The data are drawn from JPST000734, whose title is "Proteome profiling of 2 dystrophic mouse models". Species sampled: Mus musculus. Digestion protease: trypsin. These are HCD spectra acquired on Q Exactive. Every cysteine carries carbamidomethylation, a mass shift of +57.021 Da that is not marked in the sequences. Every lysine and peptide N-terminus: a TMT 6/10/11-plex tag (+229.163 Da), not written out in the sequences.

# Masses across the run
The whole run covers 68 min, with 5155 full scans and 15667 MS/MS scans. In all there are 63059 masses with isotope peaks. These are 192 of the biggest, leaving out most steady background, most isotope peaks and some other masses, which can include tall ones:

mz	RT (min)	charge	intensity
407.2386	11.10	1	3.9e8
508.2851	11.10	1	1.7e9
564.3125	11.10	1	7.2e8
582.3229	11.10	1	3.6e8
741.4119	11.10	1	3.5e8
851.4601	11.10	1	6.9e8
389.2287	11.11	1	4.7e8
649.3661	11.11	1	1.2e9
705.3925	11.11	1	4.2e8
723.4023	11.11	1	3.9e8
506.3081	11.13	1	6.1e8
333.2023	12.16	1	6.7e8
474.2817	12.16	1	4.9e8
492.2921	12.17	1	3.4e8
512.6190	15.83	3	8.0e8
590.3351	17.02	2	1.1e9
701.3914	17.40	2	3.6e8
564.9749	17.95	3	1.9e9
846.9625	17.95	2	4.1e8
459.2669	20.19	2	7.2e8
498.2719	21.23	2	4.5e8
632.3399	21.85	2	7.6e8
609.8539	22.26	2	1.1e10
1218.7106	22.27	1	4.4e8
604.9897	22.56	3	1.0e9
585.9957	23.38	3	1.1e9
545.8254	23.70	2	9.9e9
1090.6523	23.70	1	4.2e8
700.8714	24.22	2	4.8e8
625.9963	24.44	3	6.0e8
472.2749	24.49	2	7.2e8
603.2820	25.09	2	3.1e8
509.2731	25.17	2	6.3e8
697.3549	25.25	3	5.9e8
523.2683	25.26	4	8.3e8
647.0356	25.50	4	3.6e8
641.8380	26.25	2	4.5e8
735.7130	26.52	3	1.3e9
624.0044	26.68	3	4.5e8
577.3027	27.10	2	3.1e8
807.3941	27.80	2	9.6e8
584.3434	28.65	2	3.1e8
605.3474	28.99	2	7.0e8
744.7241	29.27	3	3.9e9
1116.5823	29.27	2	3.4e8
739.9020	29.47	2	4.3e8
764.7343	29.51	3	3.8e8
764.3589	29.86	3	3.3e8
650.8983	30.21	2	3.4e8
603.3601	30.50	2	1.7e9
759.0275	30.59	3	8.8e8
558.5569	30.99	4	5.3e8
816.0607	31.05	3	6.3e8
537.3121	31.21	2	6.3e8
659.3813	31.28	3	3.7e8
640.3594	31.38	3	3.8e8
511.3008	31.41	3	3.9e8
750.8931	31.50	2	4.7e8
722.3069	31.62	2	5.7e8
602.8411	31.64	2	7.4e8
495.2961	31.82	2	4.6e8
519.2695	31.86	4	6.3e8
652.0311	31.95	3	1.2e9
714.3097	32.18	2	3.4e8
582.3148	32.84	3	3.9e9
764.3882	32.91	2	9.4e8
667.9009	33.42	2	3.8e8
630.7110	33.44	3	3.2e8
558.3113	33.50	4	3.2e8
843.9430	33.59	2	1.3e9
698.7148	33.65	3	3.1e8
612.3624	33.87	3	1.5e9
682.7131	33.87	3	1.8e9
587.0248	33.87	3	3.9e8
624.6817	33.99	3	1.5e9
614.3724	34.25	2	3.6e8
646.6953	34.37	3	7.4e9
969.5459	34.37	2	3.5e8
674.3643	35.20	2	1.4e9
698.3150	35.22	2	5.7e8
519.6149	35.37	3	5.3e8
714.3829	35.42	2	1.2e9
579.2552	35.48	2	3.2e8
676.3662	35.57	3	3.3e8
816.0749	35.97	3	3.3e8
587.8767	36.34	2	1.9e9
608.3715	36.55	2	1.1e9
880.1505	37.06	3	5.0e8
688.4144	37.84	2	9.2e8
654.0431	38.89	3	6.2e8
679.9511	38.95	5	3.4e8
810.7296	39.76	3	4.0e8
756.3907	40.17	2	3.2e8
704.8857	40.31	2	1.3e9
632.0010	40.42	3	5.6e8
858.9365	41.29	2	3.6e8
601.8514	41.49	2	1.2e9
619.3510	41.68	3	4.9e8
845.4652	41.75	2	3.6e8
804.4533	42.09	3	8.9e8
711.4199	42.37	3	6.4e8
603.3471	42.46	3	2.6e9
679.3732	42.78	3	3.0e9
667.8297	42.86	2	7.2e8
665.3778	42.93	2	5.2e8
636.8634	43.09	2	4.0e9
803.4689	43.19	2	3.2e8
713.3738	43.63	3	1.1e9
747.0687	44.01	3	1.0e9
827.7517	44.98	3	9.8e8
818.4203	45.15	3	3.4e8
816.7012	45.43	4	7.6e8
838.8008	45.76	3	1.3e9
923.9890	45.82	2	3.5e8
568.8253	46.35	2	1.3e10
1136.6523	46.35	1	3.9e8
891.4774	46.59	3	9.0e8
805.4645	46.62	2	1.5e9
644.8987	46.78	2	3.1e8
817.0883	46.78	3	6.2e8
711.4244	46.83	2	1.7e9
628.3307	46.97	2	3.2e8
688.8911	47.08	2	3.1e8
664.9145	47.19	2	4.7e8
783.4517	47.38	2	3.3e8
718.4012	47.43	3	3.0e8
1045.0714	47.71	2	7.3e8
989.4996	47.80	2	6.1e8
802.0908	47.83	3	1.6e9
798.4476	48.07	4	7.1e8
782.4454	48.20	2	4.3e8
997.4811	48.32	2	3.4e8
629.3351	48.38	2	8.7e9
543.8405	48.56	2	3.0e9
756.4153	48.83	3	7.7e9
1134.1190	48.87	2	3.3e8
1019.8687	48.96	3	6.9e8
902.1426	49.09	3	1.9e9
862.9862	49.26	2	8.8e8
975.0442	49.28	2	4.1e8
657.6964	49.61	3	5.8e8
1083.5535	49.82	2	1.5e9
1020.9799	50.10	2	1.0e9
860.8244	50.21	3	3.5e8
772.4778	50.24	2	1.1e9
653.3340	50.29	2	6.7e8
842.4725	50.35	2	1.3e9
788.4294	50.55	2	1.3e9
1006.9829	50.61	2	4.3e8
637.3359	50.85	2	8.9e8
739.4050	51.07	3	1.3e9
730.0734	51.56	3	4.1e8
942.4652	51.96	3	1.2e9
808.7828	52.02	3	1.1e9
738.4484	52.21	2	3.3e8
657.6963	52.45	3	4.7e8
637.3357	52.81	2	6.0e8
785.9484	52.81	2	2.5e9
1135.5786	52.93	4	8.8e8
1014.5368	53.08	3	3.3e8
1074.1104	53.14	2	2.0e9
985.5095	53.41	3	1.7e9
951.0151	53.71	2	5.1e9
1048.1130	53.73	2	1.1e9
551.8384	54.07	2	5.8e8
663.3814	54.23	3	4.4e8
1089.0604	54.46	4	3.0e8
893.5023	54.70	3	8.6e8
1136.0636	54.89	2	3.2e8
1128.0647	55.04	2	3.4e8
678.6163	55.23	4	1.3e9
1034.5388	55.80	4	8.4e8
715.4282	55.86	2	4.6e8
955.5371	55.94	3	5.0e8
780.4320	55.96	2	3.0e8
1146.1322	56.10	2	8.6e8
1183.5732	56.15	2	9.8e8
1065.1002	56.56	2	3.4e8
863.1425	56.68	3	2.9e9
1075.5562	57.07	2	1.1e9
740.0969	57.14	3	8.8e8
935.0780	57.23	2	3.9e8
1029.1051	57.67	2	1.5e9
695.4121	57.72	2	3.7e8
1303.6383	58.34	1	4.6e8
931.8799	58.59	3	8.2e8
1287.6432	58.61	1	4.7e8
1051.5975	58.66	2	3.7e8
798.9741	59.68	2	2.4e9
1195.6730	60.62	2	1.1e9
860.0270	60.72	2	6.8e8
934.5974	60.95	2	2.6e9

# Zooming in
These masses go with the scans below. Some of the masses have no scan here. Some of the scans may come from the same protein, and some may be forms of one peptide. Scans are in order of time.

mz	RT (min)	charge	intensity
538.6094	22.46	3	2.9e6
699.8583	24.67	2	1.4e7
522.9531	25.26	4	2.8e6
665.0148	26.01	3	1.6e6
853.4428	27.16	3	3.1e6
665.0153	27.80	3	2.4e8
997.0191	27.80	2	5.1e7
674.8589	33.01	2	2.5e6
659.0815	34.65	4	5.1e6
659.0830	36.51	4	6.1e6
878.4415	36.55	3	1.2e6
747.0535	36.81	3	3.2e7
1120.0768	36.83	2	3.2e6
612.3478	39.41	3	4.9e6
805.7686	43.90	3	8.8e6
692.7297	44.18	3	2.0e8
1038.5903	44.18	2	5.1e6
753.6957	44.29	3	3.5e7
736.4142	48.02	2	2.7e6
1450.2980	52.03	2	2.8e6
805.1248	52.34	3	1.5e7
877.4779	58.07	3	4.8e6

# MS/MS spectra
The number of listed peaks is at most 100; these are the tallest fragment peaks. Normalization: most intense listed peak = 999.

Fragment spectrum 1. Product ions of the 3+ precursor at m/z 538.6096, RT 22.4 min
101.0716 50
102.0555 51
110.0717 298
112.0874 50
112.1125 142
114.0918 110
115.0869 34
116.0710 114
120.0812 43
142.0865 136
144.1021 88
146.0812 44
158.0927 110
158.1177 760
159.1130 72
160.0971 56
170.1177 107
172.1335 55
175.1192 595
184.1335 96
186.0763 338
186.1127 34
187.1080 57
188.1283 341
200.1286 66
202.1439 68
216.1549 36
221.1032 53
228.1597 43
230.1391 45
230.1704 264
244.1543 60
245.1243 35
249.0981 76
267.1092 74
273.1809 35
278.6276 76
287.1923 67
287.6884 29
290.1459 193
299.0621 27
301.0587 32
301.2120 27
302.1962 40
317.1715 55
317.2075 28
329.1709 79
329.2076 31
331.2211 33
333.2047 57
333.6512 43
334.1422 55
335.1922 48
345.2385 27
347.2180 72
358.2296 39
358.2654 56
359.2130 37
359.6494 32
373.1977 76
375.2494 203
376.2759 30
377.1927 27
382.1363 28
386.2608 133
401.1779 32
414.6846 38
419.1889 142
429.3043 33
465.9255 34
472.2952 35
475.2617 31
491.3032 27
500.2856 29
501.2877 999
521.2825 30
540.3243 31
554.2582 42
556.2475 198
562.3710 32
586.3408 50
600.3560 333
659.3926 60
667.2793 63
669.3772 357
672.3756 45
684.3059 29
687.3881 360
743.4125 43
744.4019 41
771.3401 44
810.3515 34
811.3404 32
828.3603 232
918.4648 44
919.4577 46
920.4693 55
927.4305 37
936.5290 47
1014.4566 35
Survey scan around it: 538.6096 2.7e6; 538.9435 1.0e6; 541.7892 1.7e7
Possible sequences:
* GVDVSVGSQHEDR	99%
Protein: Lipopolysaccharide-responsive and beige-like anchor protein (Lrba, Q9ESE1)
Annotated peaks:
mz,ion
175.1192,y1
290.1459,y2
419.1889,y3
556.2475,y4
278.6276,y4(2+)
684.3059,y5
771.3401,y6
828.3603,y7
414.6846,y7(2+)
927.4305,y8
1014.4566,y9
287.1923,b1
386.2608,b2
501.2877,b3
600.3560,b4
687.3881,b5
158.0927,y1-NH3
401.1779,y3-H2O
667.2793,y5-NH3
333.6512,y5-H2O(2+)
334.1422,y5-NH3(2+)
810.3515,y7-H2O
811.3404,y7-NH3
669.3772,b5-H2O
358.2654,a2
659.3926,a5
159.1130,internal VS-CO
187.1080,internal VS
249.0981,internal HE-H2O
267.1092,internal HE
382.1363,internal HED
101.0716,imm(Q)
102.0555,imm(E)
110.0717,imm(H)
112.0874,imm(R-NH3)
230.1704,cleaved tag

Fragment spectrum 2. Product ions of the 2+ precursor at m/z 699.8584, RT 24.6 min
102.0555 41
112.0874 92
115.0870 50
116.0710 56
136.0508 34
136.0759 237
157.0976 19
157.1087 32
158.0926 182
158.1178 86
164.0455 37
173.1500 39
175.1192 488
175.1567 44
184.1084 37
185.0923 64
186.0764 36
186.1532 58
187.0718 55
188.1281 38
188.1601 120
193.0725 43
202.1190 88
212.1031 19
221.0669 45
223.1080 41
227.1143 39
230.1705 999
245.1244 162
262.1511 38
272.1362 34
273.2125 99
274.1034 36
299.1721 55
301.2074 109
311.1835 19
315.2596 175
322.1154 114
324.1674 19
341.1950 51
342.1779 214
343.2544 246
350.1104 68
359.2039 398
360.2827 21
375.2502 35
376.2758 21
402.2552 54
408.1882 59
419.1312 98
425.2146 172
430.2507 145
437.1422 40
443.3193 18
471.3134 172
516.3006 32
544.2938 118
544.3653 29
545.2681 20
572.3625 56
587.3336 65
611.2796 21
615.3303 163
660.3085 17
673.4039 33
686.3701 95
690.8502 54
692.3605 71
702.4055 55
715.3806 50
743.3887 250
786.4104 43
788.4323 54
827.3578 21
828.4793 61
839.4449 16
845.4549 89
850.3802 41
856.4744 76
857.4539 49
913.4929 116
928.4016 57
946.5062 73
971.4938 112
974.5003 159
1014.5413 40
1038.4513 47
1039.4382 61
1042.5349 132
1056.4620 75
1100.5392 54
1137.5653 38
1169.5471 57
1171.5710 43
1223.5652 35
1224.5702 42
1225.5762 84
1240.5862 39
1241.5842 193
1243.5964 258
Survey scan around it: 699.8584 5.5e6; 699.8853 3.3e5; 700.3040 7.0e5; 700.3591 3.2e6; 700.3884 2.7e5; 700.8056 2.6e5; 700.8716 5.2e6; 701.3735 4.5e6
Possible sequences:
* LQTESGEYSR	99%
Protein: Myosin-1 (Myh1, Q5SX40)
Annotated peaks:
mz,ion
175.1192,y1
262.1511,y2
425.2146,y3
611.2796,y5
827.3578,y7
928.4016,y8
1056.4620,y9
343.2544,b1
471.3134,b2
572.3625,b3
788.4323,b5
845.4549,b6
974.5003,b7
1137.5653,b8
157.1087,y1-H2O
158.0926,y1-NH3
245.1244,y2-NH3
408.1882,y3-NH3
1038.4513,y9-H2O
1039.4382,y9-NH3
315.2596,a1
443.3193,a2
544.3653,a3
946.5062,a7
690.8502,p-H2O(2+)
274.1034,internal ESG
102.0555,imm(E)
112.0874,imm(R-NH3)
136.0759,imm(Y)
230.1705,cleaved tag

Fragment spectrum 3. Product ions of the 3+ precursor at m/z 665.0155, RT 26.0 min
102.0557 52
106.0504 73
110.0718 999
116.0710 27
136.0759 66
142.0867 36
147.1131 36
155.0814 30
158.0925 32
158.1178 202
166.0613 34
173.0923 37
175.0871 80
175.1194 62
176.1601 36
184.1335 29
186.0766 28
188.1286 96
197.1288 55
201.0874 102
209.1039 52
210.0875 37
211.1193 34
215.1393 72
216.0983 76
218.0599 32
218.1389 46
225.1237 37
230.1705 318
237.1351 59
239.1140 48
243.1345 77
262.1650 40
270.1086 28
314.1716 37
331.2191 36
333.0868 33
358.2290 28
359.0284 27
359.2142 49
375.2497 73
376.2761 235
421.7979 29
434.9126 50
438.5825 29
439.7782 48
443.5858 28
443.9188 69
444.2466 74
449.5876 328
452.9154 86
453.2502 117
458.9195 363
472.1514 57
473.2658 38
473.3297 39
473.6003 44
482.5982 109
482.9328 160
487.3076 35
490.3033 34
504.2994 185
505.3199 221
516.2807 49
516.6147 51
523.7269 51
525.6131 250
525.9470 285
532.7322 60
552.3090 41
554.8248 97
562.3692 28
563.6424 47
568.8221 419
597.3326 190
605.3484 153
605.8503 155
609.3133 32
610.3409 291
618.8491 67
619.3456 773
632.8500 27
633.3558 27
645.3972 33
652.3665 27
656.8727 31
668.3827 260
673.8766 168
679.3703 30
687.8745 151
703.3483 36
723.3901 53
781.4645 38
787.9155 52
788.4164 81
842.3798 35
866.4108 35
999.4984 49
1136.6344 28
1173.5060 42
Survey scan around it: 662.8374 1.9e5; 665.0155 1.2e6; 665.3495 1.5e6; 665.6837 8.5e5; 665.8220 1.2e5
Possible sequences:
* QKYEETHAELEAS	99%
Protein: Myosin-1 (Myh1, Q5SX40) (or a close relative)
Annotated peaks:
mz,ion
106.0504,y1
358.2290,b1
439.7782,b3(2+)
504.2994,b4(2+)
1136.6344,b5
568.8221,b5(2+)
619.3456,b6(2+)
687.8745,b7(2+)
723.3901,b8(2+)
787.9155,b9(2+)
610.3409,b6-H2O(2+)
314.1716,internal AEL
102.0557,imm(E)
110.0718,imm(H)
136.0759,imm(Y)
230.1705,cleaved tag
788.4164,b9(2+) M+1

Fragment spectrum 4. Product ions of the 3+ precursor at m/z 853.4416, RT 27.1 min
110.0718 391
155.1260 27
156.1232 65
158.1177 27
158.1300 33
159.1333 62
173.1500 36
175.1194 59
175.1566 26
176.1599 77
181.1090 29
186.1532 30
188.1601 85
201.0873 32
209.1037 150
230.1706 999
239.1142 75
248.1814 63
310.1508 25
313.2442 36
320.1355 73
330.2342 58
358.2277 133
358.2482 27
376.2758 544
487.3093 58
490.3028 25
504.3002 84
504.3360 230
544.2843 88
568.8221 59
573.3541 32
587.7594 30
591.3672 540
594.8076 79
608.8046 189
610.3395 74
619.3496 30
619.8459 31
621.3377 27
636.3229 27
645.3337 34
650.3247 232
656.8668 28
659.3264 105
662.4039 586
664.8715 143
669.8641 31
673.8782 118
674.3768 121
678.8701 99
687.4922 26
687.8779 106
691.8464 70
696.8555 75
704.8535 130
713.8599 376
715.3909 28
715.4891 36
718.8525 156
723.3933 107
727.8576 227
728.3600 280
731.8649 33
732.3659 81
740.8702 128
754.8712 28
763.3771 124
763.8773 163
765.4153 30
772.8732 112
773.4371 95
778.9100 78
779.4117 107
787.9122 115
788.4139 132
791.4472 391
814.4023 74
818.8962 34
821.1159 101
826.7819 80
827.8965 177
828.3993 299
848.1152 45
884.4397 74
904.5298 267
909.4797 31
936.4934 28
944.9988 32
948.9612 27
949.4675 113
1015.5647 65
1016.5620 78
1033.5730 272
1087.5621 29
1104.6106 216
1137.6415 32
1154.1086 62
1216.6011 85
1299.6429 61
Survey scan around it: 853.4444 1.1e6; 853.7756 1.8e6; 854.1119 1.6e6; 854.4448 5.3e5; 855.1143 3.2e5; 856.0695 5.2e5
Possible sequences:
* QKY[Phospho]EETHAELEASQK	90%
Protein: Myosin-1 (Myh1, Q5SX40) (or a close relative)
Annotated peaks:
mz,ion
376.2758,y1
504.3360,y2
591.3672,y3
662.4039,y4
791.4472,y5
904.5298,y6
1033.5730,y7
1104.6106,y8
621.3377,y9(2+)
358.2277,b1
715.4891,b2
358.2482,b2(2+)
1087.5621,b4
544.2843,b4(2+)
1216.6011,b5
608.8046,b5(2+)
659.3264,b6(2+)
727.8576,b7(2+)
763.3771,b8(2+)
827.8965,b9(2+)
884.4397,b10(2+)
948.9612,b11(2+)
487.3093,y2-NH3
573.3541,y3-H2O
773.4371,y5-H2O
1015.5647,y7-H2O
1299.6429,b6-H2O
650.3247,b6-H2O(2+)
718.8525,b7-H2O(2+)
818.8962,b9-H2O(2+)
330.2342,a1
687.4922,a2
181.1090,internal HA-CO
201.0873,internal AE
209.1037,internal HA
239.1142,internal TH
310.1508,internal THA
110.0718,imm(H)
230.1706,cleaved tag
728.3600,b7(2+) M+1
763.8773,b8(2+) M+1
828.3993,b9(2+) M+1
1016.5620,y7-H2O M+1

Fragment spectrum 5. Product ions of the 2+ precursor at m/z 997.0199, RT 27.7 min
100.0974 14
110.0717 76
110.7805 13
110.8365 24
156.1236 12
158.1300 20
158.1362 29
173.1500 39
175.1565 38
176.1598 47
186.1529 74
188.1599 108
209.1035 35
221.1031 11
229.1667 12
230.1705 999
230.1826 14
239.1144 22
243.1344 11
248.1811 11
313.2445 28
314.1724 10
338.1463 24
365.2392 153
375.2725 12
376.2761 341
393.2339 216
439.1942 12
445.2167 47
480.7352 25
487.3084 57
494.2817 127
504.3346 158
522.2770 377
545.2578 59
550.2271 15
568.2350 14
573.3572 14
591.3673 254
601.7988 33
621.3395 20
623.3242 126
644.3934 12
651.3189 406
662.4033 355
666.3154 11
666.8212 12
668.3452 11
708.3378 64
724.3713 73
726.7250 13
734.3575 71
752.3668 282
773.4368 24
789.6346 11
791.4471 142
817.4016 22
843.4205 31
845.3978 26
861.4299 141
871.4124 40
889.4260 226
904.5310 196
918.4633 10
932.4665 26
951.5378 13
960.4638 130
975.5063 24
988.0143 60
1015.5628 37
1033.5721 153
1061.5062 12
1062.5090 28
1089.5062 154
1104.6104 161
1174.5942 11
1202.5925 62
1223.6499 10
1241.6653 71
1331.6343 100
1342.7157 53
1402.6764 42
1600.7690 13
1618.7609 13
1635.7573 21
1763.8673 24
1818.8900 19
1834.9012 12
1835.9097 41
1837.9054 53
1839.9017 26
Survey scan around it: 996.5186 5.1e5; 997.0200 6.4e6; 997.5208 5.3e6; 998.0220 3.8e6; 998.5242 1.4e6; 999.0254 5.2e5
Against scan 4, the neutral mass is about 565.28 Da lighter. Recurring here: scan 4's y2, y3, y4, y5, y6, y7, y8 and y9(2+). Shifted by that mass, divided by the ion's charge: that scan's b4 to 522.2770 (b2 here), b5 to 651.3189 (b3 here), b8(2+) to 480.7352 (b6(2+) here), b9(2+) to 545.2578 (b7(2+) here), b10(2+) to 601.7988 (b8(2+) here).
Possible sequences:
* YEETHAELEASQK	99%
Protein: Myosin-1 (Myh1, Q5SX40) (or a close relative)
Annotated peaks:
mz,ion
376.2761,y1
504.3346,y2
591.3673,y3
662.4033,y4
791.4471,y5
904.5310,y6
1033.5721,y7
1104.6104,y8
1241.6653,y9
621.3395,y9(2+)
1342.7157,y10
393.2339,b1
522.2770,b2
651.3189,b3
752.3668,b4
889.4260,b5
960.4638,b6
480.7352,b6(2+)
1089.5062,b7
545.2578,b7(2+)
1202.5925,b8
601.7988,b8(2+)
1331.6343,b9
666.3154,b9(2+)
1402.6764,b10
487.3084,y2-NH3
573.3572,y3-H2O
644.3934,y4-H2O
773.4368,y5-H2O
1015.5628,y7-H2O
1223.6499,y9-H2O
734.3575,b4-H2O
871.4124,b5-H2O
365.2392,a1
494.2817,a2
623.3242,a3
724.3713,a4
861.4299,a5
932.4665,a6
1061.5062,a7
1174.5942,a8
988.0143,p-H2O(2+)
209.1035,internal HA
221.1031,internal TH-H2O
239.1144,internal TH
243.1344,internal EL
314.1724,internal AEL
338.1463,internal HAE
439.1942,internal ETHA
110.0717,imm(H)
230.1705,cleaved tag
666.8212,b9(2+) M+1

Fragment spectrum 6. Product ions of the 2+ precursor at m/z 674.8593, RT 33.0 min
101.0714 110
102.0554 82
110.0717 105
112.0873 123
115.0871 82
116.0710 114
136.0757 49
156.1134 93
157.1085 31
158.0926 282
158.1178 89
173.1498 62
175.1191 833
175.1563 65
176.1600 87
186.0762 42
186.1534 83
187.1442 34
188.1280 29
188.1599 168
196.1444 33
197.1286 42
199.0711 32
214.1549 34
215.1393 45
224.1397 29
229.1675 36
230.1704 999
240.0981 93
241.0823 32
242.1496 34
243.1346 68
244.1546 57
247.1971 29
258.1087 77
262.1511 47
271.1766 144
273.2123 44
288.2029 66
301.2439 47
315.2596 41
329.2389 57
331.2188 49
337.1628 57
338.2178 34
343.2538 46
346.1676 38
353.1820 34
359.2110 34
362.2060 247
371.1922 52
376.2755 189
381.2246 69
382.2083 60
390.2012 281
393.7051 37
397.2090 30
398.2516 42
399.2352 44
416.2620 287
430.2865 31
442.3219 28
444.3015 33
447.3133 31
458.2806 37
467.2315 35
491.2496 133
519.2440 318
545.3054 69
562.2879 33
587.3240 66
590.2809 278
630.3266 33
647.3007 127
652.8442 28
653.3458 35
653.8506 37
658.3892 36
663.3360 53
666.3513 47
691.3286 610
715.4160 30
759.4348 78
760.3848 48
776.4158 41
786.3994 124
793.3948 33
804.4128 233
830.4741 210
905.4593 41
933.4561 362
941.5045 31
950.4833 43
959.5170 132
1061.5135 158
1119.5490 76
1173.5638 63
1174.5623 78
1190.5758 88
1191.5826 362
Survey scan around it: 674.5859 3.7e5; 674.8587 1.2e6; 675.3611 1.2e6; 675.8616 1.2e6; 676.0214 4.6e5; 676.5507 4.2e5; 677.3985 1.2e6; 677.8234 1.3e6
Possible sequences:
* CEATIEQLR	99%
Protein: Zinc finger CCHC domain-containing protein 8 (Zcchc8, Q9CYA6)
Annotated peaks:
mz,ion
175.1191,y1
288.2029,y2
416.2620,y3
545.3054,y4
658.3892,y5
759.4348,y6
830.4741,y7
959.5170,y8
390.2012,b1
519.2440,b2
590.2809,b3
691.3286,b4
804.4128,b5
933.4561,b6
1061.5135,b7
157.1085,y1-H2O
158.0926,y1-NH3
271.1766,y2-NH3
398.2516,y3-H2O
399.2352,y3-NH3
941.5045,y8-H2O
786.3994,b5-H2O
362.2060,a1
491.2496,a2
562.2879,a3
663.3360,a4
776.4158,a5
905.4593,a6
666.3513,p-NH3(2+)
187.1442,internal TI-CO
197.1286,internal TI-H2O
214.1549,internal QL-CO
215.1393,internal TI
240.0981,internal EQ-H2O
242.1496,internal QL
243.1346,internal IE
258.1087,internal EQ
353.1820,internal IEQ-H2O
371.1922,internal IEQ
101.0714,imm(Q)
102.0554,imm(E)
112.0873,imm(R-NH3)
230.1704,cleaved tag

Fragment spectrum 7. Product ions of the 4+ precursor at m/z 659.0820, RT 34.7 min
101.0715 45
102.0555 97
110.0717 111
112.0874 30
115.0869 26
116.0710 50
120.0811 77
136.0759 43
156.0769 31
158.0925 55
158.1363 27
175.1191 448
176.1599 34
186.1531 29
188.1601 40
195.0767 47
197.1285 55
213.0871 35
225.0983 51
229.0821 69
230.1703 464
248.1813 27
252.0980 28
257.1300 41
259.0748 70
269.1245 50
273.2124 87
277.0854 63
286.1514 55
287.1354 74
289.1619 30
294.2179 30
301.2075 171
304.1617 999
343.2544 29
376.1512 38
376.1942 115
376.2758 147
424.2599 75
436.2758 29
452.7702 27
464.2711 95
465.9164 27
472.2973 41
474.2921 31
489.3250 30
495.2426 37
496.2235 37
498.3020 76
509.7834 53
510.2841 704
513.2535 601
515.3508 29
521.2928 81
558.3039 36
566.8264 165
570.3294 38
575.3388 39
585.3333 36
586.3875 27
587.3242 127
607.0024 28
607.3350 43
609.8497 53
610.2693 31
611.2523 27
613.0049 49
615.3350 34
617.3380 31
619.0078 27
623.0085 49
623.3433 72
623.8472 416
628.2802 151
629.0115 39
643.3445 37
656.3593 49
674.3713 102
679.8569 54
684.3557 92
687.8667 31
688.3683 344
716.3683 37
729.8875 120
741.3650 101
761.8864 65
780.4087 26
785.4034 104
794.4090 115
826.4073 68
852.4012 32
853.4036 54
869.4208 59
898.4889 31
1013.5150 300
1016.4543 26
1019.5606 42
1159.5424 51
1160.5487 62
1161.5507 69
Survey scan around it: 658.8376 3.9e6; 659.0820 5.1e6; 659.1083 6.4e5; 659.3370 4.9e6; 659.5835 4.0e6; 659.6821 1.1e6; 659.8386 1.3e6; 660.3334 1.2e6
Possible sequences:
* KMEGDLNEM[Oxidation]EIQLN[Deamidated]HSNR	99%
Protein: Myosin-1 (Myh1, Q5SX40) (or a close relative)
Annotated peaks:
mz,ion
175.1191,y1
289.1619,y2
376.1942,y3
513.2535,y4
257.1300,y4(2+)
628.2802,y5
741.3650,y6
869.4208,y7
294.2179,b1(2+)
424.2599,b3(2+)
452.7702,b4(2+)
1019.5606,b5
510.2841,b5(2+)
566.8264,b6(2+)
623.8472,b7(2+)
688.3683,b8(2+)
761.8864,b9(2+)
826.4073,b10(2+)
158.0925,y1-NH3
495.2426,y4-H2O
496.2235,y4-NH3
610.2693,y5-H2O
611.2523,y5-NH3
852.4012,y7-NH3
615.3350,b7-NH3(2+)
679.8569,b8-NH3(2+)
225.0983,internal HS
259.0748,internal EM[Oxidation]-H2O
277.0854,internal EM[Oxidation]
101.0715,imm(Q)
102.0555,imm(E)
110.0717,imm(H)
112.0874,imm(R-NH3)
230.1703,cleaved tag

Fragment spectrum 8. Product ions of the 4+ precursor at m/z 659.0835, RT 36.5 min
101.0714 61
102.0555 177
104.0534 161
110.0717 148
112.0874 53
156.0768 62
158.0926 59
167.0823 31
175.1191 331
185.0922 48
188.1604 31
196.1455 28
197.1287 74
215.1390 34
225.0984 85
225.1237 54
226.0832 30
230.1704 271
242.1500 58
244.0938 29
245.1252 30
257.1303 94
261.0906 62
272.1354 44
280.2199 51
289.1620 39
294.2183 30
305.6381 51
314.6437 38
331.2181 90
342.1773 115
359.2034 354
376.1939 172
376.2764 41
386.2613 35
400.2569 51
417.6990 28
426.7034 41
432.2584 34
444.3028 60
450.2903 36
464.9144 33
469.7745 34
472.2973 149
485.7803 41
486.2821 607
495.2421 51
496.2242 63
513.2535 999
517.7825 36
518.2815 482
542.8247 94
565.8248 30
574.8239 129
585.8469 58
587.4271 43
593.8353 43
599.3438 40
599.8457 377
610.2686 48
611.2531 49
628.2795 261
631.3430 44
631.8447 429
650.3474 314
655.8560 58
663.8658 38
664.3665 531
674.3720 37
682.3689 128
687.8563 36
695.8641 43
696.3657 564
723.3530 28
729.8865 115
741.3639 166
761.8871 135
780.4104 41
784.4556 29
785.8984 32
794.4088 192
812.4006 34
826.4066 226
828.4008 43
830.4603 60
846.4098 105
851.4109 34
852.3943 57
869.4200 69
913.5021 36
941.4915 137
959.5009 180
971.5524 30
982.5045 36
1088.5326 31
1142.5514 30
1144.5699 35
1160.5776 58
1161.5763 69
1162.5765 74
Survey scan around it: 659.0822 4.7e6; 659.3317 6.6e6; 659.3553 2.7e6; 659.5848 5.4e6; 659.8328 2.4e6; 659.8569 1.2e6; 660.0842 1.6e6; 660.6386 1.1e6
Same precursor as scan 7, but 2 min later. A modification may sit on another residue here, which would move the fragments between the two sites. Shared peaks include that scan's y1, y2, y3, y4, y4(2+), y5, y6 and y7.
Possible sequences:
* KM[Oxidation]EGDLNEMEIQLN[Deamidated]HSNR	99%
Protein: Myosin-1 (Myh1, Q5SX40) (or a close relative)
Annotated peaks:
mz,ion
175.1191,y1
289.1620,y2
376.1939,y3
513.2535,y4
257.1303,y4(2+)
628.2795,y5
314.6437,y5(2+)
741.3639,y6
869.4200,y7
982.5045,y8
587.4271,b1
294.2183,b1(2+)
432.2584,b3(2+)
518.2815,b5(2+)
574.8239,b6(2+)
631.8447,b7(2+)
696.3657,b8(2+)
761.8871,b9(2+)
826.4066,b10(2+)
158.0926,y1-NH3
272.1354,y2-NH3
495.2421,y4-H2O
496.2242,y4-NH3
610.2686,y5-H2O
611.2531,y5-NH3
305.6381,y5-H2O(2+)
723.3530,y6-H2O
851.4109,y7-H2O
852.3943,y7-NH3
426.7034,y7-NH3(2+)
971.5524,b5-CH4SO
687.8563,b8-NH3(2+)
225.0984,internal HS
226.0832,internal NE-H2O
242.1500,internal IQ
244.0938,internal NE
261.0906,internal EM
101.0714,imm(Q)
102.0555,imm(E)
104.0534,imm(M)
110.0717,imm(H)
112.0874,imm(R-NH3)
230.1704,cleaved tag

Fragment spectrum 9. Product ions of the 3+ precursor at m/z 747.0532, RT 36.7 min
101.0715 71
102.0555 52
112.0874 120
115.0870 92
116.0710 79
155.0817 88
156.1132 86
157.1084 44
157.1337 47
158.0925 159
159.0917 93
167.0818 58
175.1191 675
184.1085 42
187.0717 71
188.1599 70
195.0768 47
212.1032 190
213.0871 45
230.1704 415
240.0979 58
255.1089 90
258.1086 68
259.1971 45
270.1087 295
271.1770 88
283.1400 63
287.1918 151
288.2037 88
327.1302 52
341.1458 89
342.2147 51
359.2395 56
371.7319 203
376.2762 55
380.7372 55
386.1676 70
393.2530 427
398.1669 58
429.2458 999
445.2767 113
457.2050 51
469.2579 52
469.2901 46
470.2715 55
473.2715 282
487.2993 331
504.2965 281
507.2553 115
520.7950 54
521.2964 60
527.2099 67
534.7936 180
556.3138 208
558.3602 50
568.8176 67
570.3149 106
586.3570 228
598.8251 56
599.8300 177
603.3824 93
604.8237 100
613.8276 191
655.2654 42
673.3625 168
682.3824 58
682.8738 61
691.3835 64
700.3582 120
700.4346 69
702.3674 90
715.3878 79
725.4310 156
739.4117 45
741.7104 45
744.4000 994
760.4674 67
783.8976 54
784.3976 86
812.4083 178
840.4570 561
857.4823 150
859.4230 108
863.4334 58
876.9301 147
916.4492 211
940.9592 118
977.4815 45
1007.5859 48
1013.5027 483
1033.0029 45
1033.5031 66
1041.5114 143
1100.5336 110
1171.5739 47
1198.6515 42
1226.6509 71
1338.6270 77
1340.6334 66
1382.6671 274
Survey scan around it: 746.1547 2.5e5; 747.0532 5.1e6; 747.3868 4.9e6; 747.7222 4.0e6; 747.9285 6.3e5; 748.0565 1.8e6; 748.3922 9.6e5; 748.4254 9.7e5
Possible sequences:
* GWLRDPNASPGDAGEQAIR	99%
Protein: Vinculin (Vcl, Q64727)
Annotated peaks:
mz,ion
175.1191,y1
288.2037,y2
359.2395,y3
487.2993,y4
673.3625,y6
744.4000,y7
859.4230,y8
916.4492,y9
1013.5027,y10
507.2553,y10(2+)
1100.5336,y11
1171.5739,y12
1382.6671,y14
287.1918,b1
473.2715,b2
586.3570,b3
371.7319,b4(2+)
857.4823,b5
429.2458,b5(2+)
534.7936,b7(2+)
570.3149,b8(2+)
1226.6509,b9
613.8276,b9(2+)
783.8976,b13(2+)
812.4083,b14(2+)
876.9301,b15(2+)
940.9592,b16(2+)
157.1084,y1-H2O
158.0925,y1-NH3
271.1770,y2-NH3
342.2147,y3-NH3
469.2901,y4-H2O
470.2715,y4-NH3
725.4310,b4-NH3
840.4570,b5-NH3
469.2579,b6-NH3(2+)
604.8237,b9-H2O(2+)
259.1971,a1
445.2767,a2
558.3602,a3
1198.6515,a9
155.0817,internal PG
184.1085,internal PN-CO
187.0717,internal DA
212.1032,internal PN
213.0871,internal DP
240.0979,internal EQ-H2O
258.1086,internal EQ
270.1087,internal PGD
283.1400,internal PNA
327.1302,internal DPN
341.1458,internal PGDA
386.1676,internal AGEQ
398.1669,internal DPNA
527.2099,internal PGDAGE
101.0715,imm(Q)
102.0555,imm(E)
112.0874,imm(R-NH3)
159.0917,imm(W)
230.1704,cleaved tag
784.3976,b13(2+) M+1

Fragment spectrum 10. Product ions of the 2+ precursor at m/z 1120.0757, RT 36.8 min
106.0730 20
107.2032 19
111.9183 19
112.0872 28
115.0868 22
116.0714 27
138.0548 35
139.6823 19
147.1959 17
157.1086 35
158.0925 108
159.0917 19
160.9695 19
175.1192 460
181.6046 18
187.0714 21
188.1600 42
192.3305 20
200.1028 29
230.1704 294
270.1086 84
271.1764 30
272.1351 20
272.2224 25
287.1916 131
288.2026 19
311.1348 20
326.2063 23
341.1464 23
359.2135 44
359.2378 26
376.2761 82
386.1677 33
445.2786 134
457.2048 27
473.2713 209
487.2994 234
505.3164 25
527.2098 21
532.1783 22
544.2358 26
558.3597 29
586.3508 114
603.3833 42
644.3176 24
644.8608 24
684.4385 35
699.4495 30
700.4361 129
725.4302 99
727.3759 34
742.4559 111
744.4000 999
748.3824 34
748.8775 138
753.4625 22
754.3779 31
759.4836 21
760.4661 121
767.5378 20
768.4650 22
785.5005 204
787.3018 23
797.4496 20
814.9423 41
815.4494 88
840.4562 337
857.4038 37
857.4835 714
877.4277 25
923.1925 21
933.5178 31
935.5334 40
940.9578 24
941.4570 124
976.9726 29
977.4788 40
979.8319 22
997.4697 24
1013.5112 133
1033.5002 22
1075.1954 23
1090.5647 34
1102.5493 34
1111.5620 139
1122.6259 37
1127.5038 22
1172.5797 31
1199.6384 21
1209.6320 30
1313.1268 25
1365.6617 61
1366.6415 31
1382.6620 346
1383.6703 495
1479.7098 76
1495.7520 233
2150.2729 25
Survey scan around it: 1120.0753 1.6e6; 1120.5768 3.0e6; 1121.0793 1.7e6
The same neutral mass as scan 9, in a different charge state and at about the same time. Recurring here: that scan's b16(2+), y1, y2, y3, y4, y7, y10 and y14.
Possible sequences:
* GWLRDPNASPGDAGEQAIR	99%
Protein: Vinculin (Vcl, Q64727)
Annotated peaks:
mz,ion
175.1192,y1
288.2026,y2
359.2378,y3
487.2994,y4
744.4000,y7
1013.5112,y10
1382.6620,y14
976.9726,y18(2+)
287.1916,b1
473.2713,b2
586.3508,b3
742.4559,b4
857.4835,b5
1495.7520,b12
748.3824,b12(2+)
940.9578,b16(2+)
157.1086,y1-H2O
158.0925,y1-NH3
271.1764,y2-NH3
727.3759,y7-NH3
725.4302,b4-NH3
840.4562,b5-NH3
1209.6320,b9-NH3
445.2786,a2
558.3597,a3
1111.5620,p-NH3(2+)
187.0714,internal DA
200.1028,internal QA
270.1086,internal PGD
272.1351,internal RD
341.1464,internal PGDA
386.1677,internal AGEQ
527.2098,internal PGDAGE
112.0872,imm(R-NH3)
159.0917,imm(W)
230.1704,cleaved tag
977.4788,y18(2+) M+1
1383.6703,y14 M+1

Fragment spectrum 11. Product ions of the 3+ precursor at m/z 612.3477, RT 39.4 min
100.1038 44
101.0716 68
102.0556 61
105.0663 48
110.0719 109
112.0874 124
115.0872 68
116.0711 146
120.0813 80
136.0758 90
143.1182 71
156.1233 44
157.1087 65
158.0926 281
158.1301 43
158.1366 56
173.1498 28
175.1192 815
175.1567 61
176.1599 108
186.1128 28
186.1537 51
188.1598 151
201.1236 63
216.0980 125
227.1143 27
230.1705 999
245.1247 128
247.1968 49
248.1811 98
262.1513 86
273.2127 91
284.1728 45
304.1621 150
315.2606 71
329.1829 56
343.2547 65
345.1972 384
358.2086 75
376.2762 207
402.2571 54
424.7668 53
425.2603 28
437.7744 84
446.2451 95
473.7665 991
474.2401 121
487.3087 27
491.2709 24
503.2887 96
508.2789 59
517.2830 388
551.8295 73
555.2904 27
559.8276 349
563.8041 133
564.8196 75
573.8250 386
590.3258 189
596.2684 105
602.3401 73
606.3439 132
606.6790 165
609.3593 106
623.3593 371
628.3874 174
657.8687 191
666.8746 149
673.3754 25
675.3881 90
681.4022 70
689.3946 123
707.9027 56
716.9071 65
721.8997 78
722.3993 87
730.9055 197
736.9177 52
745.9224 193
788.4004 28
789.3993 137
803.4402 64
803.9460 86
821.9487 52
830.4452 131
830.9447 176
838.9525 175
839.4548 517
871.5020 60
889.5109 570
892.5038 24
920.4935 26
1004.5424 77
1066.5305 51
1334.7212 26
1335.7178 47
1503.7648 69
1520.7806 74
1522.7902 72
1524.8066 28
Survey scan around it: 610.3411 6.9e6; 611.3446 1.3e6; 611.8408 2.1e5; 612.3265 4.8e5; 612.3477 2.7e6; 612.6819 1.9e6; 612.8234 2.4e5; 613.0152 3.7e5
Possible sequences:
* DEKDSLVSQLSR	99%
Protein: Myosin-1 (Myh1, Q5SX40)
Annotated peaks:
mz,ion
175.1192,y1
262.1513,y2
503.2887,y4
590.3258,y5
689.3946,y6
889.5109,y8
1004.5424,y9
681.4022,y10(2+)
745.9224,y11(2+)
345.1972,b1
474.2401,b2
473.7665,b4(2+)
517.2830,b5(2+)
573.8250,b6(2+)
623.3593,b7(2+)
666.8746,b8(2+)
730.9055,b9(2+)
157.1087,y1-H2O
158.0926,y1-NH3
245.1247,y2-NH3
358.2086,y3-NH3
871.5020,y8-H2O
736.9177,y11-H2O(2+)
508.2789,b5-H2O(2+)
564.8196,b6-H2O(2+)
657.8687,b8-H2O(2+)
721.8997,b9-H2O(2+)
446.2451,a2
606.3439,p-H2O(3+)
201.1236,internal SL
216.0980,internal SQ
329.1829,internal SQL
487.3087,internal EK
101.0716,imm(Q)
102.0556,imm(E)
112.0874,imm(R-NH3)
230.1705,cleaved tag
606.6790,p-H2O(3+) M+1
722.3993,b9-H2O(2+) M+1

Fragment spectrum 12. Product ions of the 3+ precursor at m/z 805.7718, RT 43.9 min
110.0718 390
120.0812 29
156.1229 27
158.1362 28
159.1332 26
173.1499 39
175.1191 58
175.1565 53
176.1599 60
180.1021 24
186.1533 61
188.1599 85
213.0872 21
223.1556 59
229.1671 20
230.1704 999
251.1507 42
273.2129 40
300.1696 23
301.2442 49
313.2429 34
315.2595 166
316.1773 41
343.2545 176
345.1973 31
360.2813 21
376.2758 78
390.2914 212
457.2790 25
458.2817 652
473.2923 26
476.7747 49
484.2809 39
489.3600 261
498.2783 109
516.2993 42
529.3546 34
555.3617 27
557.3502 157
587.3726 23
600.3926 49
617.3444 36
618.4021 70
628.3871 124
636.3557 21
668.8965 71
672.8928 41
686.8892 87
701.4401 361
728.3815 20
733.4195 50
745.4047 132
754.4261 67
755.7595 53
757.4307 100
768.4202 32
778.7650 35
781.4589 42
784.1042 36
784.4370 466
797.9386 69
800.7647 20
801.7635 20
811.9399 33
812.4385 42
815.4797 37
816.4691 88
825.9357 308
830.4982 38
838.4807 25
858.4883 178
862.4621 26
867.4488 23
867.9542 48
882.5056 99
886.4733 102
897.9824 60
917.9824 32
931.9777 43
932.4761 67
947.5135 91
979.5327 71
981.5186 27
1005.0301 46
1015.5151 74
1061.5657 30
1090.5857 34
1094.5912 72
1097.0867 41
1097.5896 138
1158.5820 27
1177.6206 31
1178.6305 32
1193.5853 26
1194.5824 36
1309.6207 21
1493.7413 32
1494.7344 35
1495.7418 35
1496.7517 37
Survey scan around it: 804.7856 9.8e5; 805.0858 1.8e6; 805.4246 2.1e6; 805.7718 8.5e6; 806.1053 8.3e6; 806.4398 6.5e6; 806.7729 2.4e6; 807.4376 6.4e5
Possible sequences: unknown

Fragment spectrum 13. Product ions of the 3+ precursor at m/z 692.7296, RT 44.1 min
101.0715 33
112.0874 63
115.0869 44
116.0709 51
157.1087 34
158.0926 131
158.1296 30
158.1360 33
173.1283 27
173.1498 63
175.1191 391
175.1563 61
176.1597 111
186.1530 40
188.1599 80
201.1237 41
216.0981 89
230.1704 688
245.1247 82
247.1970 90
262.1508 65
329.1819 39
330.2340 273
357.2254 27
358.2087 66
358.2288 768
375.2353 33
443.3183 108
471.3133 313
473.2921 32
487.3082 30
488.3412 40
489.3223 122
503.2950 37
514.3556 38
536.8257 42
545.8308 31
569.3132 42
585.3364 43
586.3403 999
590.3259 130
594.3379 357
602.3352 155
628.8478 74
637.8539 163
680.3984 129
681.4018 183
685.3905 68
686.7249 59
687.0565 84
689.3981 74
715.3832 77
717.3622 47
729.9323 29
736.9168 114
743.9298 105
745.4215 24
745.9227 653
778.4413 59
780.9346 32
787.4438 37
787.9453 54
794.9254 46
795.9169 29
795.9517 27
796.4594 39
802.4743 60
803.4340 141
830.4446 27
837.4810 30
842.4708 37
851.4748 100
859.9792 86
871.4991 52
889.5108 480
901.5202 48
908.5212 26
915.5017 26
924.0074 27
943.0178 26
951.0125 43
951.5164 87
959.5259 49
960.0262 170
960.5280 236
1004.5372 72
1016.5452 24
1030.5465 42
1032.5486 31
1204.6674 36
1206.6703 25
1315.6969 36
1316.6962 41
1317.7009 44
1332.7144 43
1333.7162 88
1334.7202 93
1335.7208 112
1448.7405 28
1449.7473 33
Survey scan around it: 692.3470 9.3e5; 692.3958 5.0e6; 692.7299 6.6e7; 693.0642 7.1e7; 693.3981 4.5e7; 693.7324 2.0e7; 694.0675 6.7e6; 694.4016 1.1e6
Against scan 11, the neutral mass is about 241.15 Da heavier. Recurring here: scan 11's y2, y4, y5, y6, y8, y9, y10(2+) and y11(2+). Moved by the same mass, divided by the ion's charge: scan 11's b1 to 586.3403 (b3 here), b2 to 715.3832 (b4 here), b4(2+) to 594.3379 (b6(2+) here), b5(2+) to 637.8539 (b7(2+) here), b7(2+) to 743.9298 (b9(2+) here).
Possible sequences:
* QLDEKDSLVSQLSR	99%
Protein: Myosin-1 (Myh1, Q5SX40)
Annotated peaks:
mz,ion
175.1191,y1
262.1508,y2
375.2353,y3
503.2950,y4
590.3259,y5
689.3981,y6
802.4743,y7
889.5108,y8
1004.5372,y9
681.4018,y10(2+)
745.9227,y11(2+)
803.4340,y12(2+)
859.9792,y13(2+)
358.2288,b1
471.3133,b2
586.3403,b3
715.3832,b4
536.8257,b5(2+)
594.3379,b6(2+)
637.8539,b7(2+)
743.9298,b9(2+)
787.4438,b10(2+)
851.4748,b11(2+)
157.1087,y1-H2O
158.0926,y1-NH3
245.1247,y2-NH3
357.2254,y3-H2O
358.2087,y3-NH3
871.4991,y8-H2O
736.9168,y11-H2O(2+)
794.9254,y12-NH3(2+)
569.3132,b3-NH3
585.3364,b6-H2O(2+)
628.8478,b7-H2O(2+)
685.3905,b8-H2O(2+)
778.4413,b10-H2O(2+)
842.4708,b11-H2O(2+)
943.0178,b13-NH3(2+)
330.2340,a1
443.3183,a2
686.7249,p-H2O(3+)
687.0565,p-NH3(3+)
173.1283,internal SL-CO
201.1237,internal SL
216.0981,internal SQ
329.1819,internal SQL
473.2921,internal KD
487.3082,internal EK
602.3352,internal DEK
717.3622,internal DEKD
101.0715,imm(Q)
112.0874,imm(R-NH3)
230.1704,cleaved tag
787.9453,b10(2+) M+1

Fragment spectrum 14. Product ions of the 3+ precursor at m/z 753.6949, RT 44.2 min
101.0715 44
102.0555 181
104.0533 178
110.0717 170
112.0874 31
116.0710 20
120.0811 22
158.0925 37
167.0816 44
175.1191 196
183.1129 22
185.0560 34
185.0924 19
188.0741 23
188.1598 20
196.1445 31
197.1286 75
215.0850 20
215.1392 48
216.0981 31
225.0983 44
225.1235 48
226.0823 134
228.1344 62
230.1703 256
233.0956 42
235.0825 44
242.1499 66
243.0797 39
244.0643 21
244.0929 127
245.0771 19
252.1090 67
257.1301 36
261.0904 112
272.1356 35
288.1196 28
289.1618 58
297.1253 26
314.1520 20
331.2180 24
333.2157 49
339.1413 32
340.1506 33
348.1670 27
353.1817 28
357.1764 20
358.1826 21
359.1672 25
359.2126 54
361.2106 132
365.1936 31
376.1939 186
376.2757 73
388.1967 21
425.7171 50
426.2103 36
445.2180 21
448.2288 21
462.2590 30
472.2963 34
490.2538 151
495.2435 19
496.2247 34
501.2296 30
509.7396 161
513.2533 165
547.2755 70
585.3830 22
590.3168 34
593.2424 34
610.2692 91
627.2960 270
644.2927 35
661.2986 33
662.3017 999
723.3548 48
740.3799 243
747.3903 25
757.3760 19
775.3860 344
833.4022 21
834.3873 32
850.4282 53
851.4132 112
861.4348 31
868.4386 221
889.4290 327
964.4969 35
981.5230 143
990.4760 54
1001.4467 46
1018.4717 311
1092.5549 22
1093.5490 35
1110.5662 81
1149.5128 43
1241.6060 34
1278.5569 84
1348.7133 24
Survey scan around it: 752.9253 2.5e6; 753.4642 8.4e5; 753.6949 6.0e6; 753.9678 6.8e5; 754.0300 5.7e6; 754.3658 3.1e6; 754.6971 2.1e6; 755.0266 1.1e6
Relative to scan 7, the neutral mass is about 374.24 Da lighter. Recurring here: that scan's y1, y2, y3, y4 and y4(2+).
Possible sequences:
* MEGDLNEMEIQLNHSNR	99%
Protein: Myosin-1 (Myh1, Q5SX40) (or a close relative)
Annotated peaks:
mz,ion
175.1191,y1
289.1618,y2
376.1939,y3
513.2533,y4
257.1301,y4(2+)
627.2960,y5
314.1520,y5(2+)
740.3799,y6
868.4386,y7
981.5230,y8
1110.5662,y9
1241.6060,y10
361.2106,b1
490.2538,b2
547.2755,b3
662.3017,b4
775.3860,b5
889.4290,b6
1018.4717,b7
1149.5128,b8
1278.5569,b9
158.0925,y1-NH3
272.1356,y2-NH3
358.1826,y3-H2O
359.1672,y3-NH3
495.2435,y4-H2O
496.2247,y4-NH3
610.2692,y5-NH3
723.3548,y6-NH3
850.4282,y7-H2O
851.4132,y7-NH3
425.7171,y7-H2O(2+)
426.2103,y7-NH3(2+)
964.4969,y8-NH3
1092.5549,y9-H2O
1093.5490,y9-NH3
644.2927,b4-H2O
757.3760,b5-H2O
1001.4467,b7-NH3
333.2157,a1
462.2590,a2
747.3903,a5
861.4348,a6
990.4760,a7
216.0981,internal NE-CO
225.0983,internal HS
226.0823,internal NE-H2O
228.1344,internal LN
233.0956,internal EM-CO
242.1499,internal IQ
243.0797,internal EM-H2O
244.0929,internal NE
252.1090,internal NH
261.0904,internal EM
339.1413,internal NHS
357.1764,internal LNE
365.1936,internal LNH
101.0715,imm(Q)
102.0555,imm(E)
104.0533,imm(M)
110.0717,imm(H)
112.0874,imm(R-NH3)
230.1703,cleaved tag

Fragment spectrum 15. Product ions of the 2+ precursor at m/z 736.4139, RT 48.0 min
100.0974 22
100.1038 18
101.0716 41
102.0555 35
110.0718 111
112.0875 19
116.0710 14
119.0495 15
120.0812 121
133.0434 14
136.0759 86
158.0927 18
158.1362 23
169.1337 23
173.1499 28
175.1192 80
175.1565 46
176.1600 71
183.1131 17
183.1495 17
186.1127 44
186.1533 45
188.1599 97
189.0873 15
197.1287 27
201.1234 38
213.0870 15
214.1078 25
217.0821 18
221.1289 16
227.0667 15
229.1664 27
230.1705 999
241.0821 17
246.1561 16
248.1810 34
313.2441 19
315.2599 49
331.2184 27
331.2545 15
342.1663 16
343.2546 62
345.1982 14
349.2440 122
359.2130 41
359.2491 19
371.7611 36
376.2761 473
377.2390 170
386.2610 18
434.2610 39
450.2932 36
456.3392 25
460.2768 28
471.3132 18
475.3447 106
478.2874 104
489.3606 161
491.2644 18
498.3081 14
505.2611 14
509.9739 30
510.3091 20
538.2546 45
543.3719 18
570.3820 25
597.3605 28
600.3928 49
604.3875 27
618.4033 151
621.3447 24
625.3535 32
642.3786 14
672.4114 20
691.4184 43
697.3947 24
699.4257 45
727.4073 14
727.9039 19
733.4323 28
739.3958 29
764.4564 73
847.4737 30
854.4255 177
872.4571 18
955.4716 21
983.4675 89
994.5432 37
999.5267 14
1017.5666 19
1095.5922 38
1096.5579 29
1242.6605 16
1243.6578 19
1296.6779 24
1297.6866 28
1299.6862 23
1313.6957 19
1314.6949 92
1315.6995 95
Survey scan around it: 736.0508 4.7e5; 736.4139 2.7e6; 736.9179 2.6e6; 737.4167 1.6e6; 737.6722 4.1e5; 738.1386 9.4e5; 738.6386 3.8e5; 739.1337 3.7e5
Possible sequences:
* FTFNDEIK	99%
Protein: Mixed lineage kinase domain-like protein (Mlkl, Q9D2Y4)
Annotated peaks:
mz,ion
376.2761,y1
489.3606,y2
618.4033,y3
733.4323,y4
847.4737,y5
994.5432,y6
1095.5922,y7
377.2390,b1
478.2874,b2
625.3535,b3
739.3958,b4
854.4255,b5
983.4675,b6
1096.5579,b7
359.2491,y1-NH3
600.3928,y3-H2O
460.2768,b2-H2O
349.2440,a1
450.2932,a2
597.3605,a3
955.4716,a6
727.4073,p-H2O(2+)
727.9039,p-NH3(2+)
102.0555,imm(E)
120.0812,imm(F)
230.1705,cleaved tag

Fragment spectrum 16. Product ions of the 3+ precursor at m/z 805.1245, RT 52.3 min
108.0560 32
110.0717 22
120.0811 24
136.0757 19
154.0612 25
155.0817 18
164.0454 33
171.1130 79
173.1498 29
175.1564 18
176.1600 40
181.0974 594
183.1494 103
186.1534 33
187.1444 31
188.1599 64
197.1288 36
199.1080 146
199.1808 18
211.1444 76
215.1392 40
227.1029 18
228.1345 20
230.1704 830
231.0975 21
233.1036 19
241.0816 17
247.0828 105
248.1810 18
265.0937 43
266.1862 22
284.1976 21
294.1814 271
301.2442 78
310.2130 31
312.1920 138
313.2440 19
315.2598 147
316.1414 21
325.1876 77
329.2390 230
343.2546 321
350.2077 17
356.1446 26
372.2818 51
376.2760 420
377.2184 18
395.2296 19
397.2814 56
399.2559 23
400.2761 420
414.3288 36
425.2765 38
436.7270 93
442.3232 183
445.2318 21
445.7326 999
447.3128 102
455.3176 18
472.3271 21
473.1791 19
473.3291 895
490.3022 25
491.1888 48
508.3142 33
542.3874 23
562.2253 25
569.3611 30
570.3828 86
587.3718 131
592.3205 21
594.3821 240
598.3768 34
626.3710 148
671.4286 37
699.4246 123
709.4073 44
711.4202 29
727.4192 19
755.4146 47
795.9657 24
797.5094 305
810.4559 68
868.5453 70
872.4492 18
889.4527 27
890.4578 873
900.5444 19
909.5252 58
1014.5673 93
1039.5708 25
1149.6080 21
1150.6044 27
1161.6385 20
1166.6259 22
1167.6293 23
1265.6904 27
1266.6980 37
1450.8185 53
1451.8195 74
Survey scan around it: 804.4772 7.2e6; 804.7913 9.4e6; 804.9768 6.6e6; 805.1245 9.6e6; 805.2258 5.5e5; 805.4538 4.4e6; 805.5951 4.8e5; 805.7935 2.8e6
Possible sequences: no peptide assigned
Part of the spectrum fits: LVQEVTDFAK [z=2] - y1 376.2760, b2 442.3232, y2 447.3128, b3 570.3828, y3 594.3821, b4 699.4246, y4 709.4073, y5 810.4559, y6 909.5252, b7 1014.5673, b8 1161.6385, y8 1166.6259, y9 1265.6904

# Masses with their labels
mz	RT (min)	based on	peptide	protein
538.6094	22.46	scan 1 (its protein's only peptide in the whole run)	GVDVSVGSQHEDR	Lrba (rests on one peptide)
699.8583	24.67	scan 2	LQTESGEYSR	Myh1
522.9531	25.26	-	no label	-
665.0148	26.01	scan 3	QKYEETHAELEAS	Myh1 (or a close relative)
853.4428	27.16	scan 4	QKY[Phospho]EETHAELEASQK	Myh1 (or a close relative)
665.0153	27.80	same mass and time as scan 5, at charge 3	YEETHAELEASQK	Myh1 (or a close relative)
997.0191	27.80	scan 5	YEETHAELEASQK	Myh1 (or a close relative)
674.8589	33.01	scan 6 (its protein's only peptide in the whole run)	CEATIEQLR	Zcchc8 (rests on one peptide)
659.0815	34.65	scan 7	KMEGDLNEM[Oxidation]EIQLN[Deamidated]HSNR	Myh1 (or a close relative)
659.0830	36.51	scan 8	KM[Oxidation]EGDLNEMEIQLN[Deamidated]HSNR	Myh1 (or a close relative)
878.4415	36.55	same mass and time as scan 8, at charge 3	KM[Oxidation]EGDLNEMEIQLN[Deamidated]HSNR	Myh1 (or a close relative)
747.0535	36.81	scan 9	GWLRDPNASPGDAGEQAIR	Vcl
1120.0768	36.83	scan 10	GWLRDPNASPGDAGEQAIR	Vcl
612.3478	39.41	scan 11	DEKDSLVSQLSR	Myh1
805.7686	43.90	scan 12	no label	-
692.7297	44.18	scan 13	QLDEKDSLVSQLSR	Myh1
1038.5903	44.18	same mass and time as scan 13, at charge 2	QLDEKDSLVSQLSR	Myh1
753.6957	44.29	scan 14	MEGDLNEMEIQLNHSNR	Myh1 (or a close relative)
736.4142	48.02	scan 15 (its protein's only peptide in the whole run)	FTFNDEIK	Mlkl (rests on one peptide)
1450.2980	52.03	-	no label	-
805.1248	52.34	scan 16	no label	-
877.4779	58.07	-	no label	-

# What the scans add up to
- Scans 2, 3, 4, 5, 7, 8, 11, 13 and 14: 8 peptides of Myosin-1 (Myh1, Q5SX40). These scans cover residues 1287-1310, 1465-1479 and 1624-1641 of its 1942 residues. 5 of the peptides could also come from a close relative.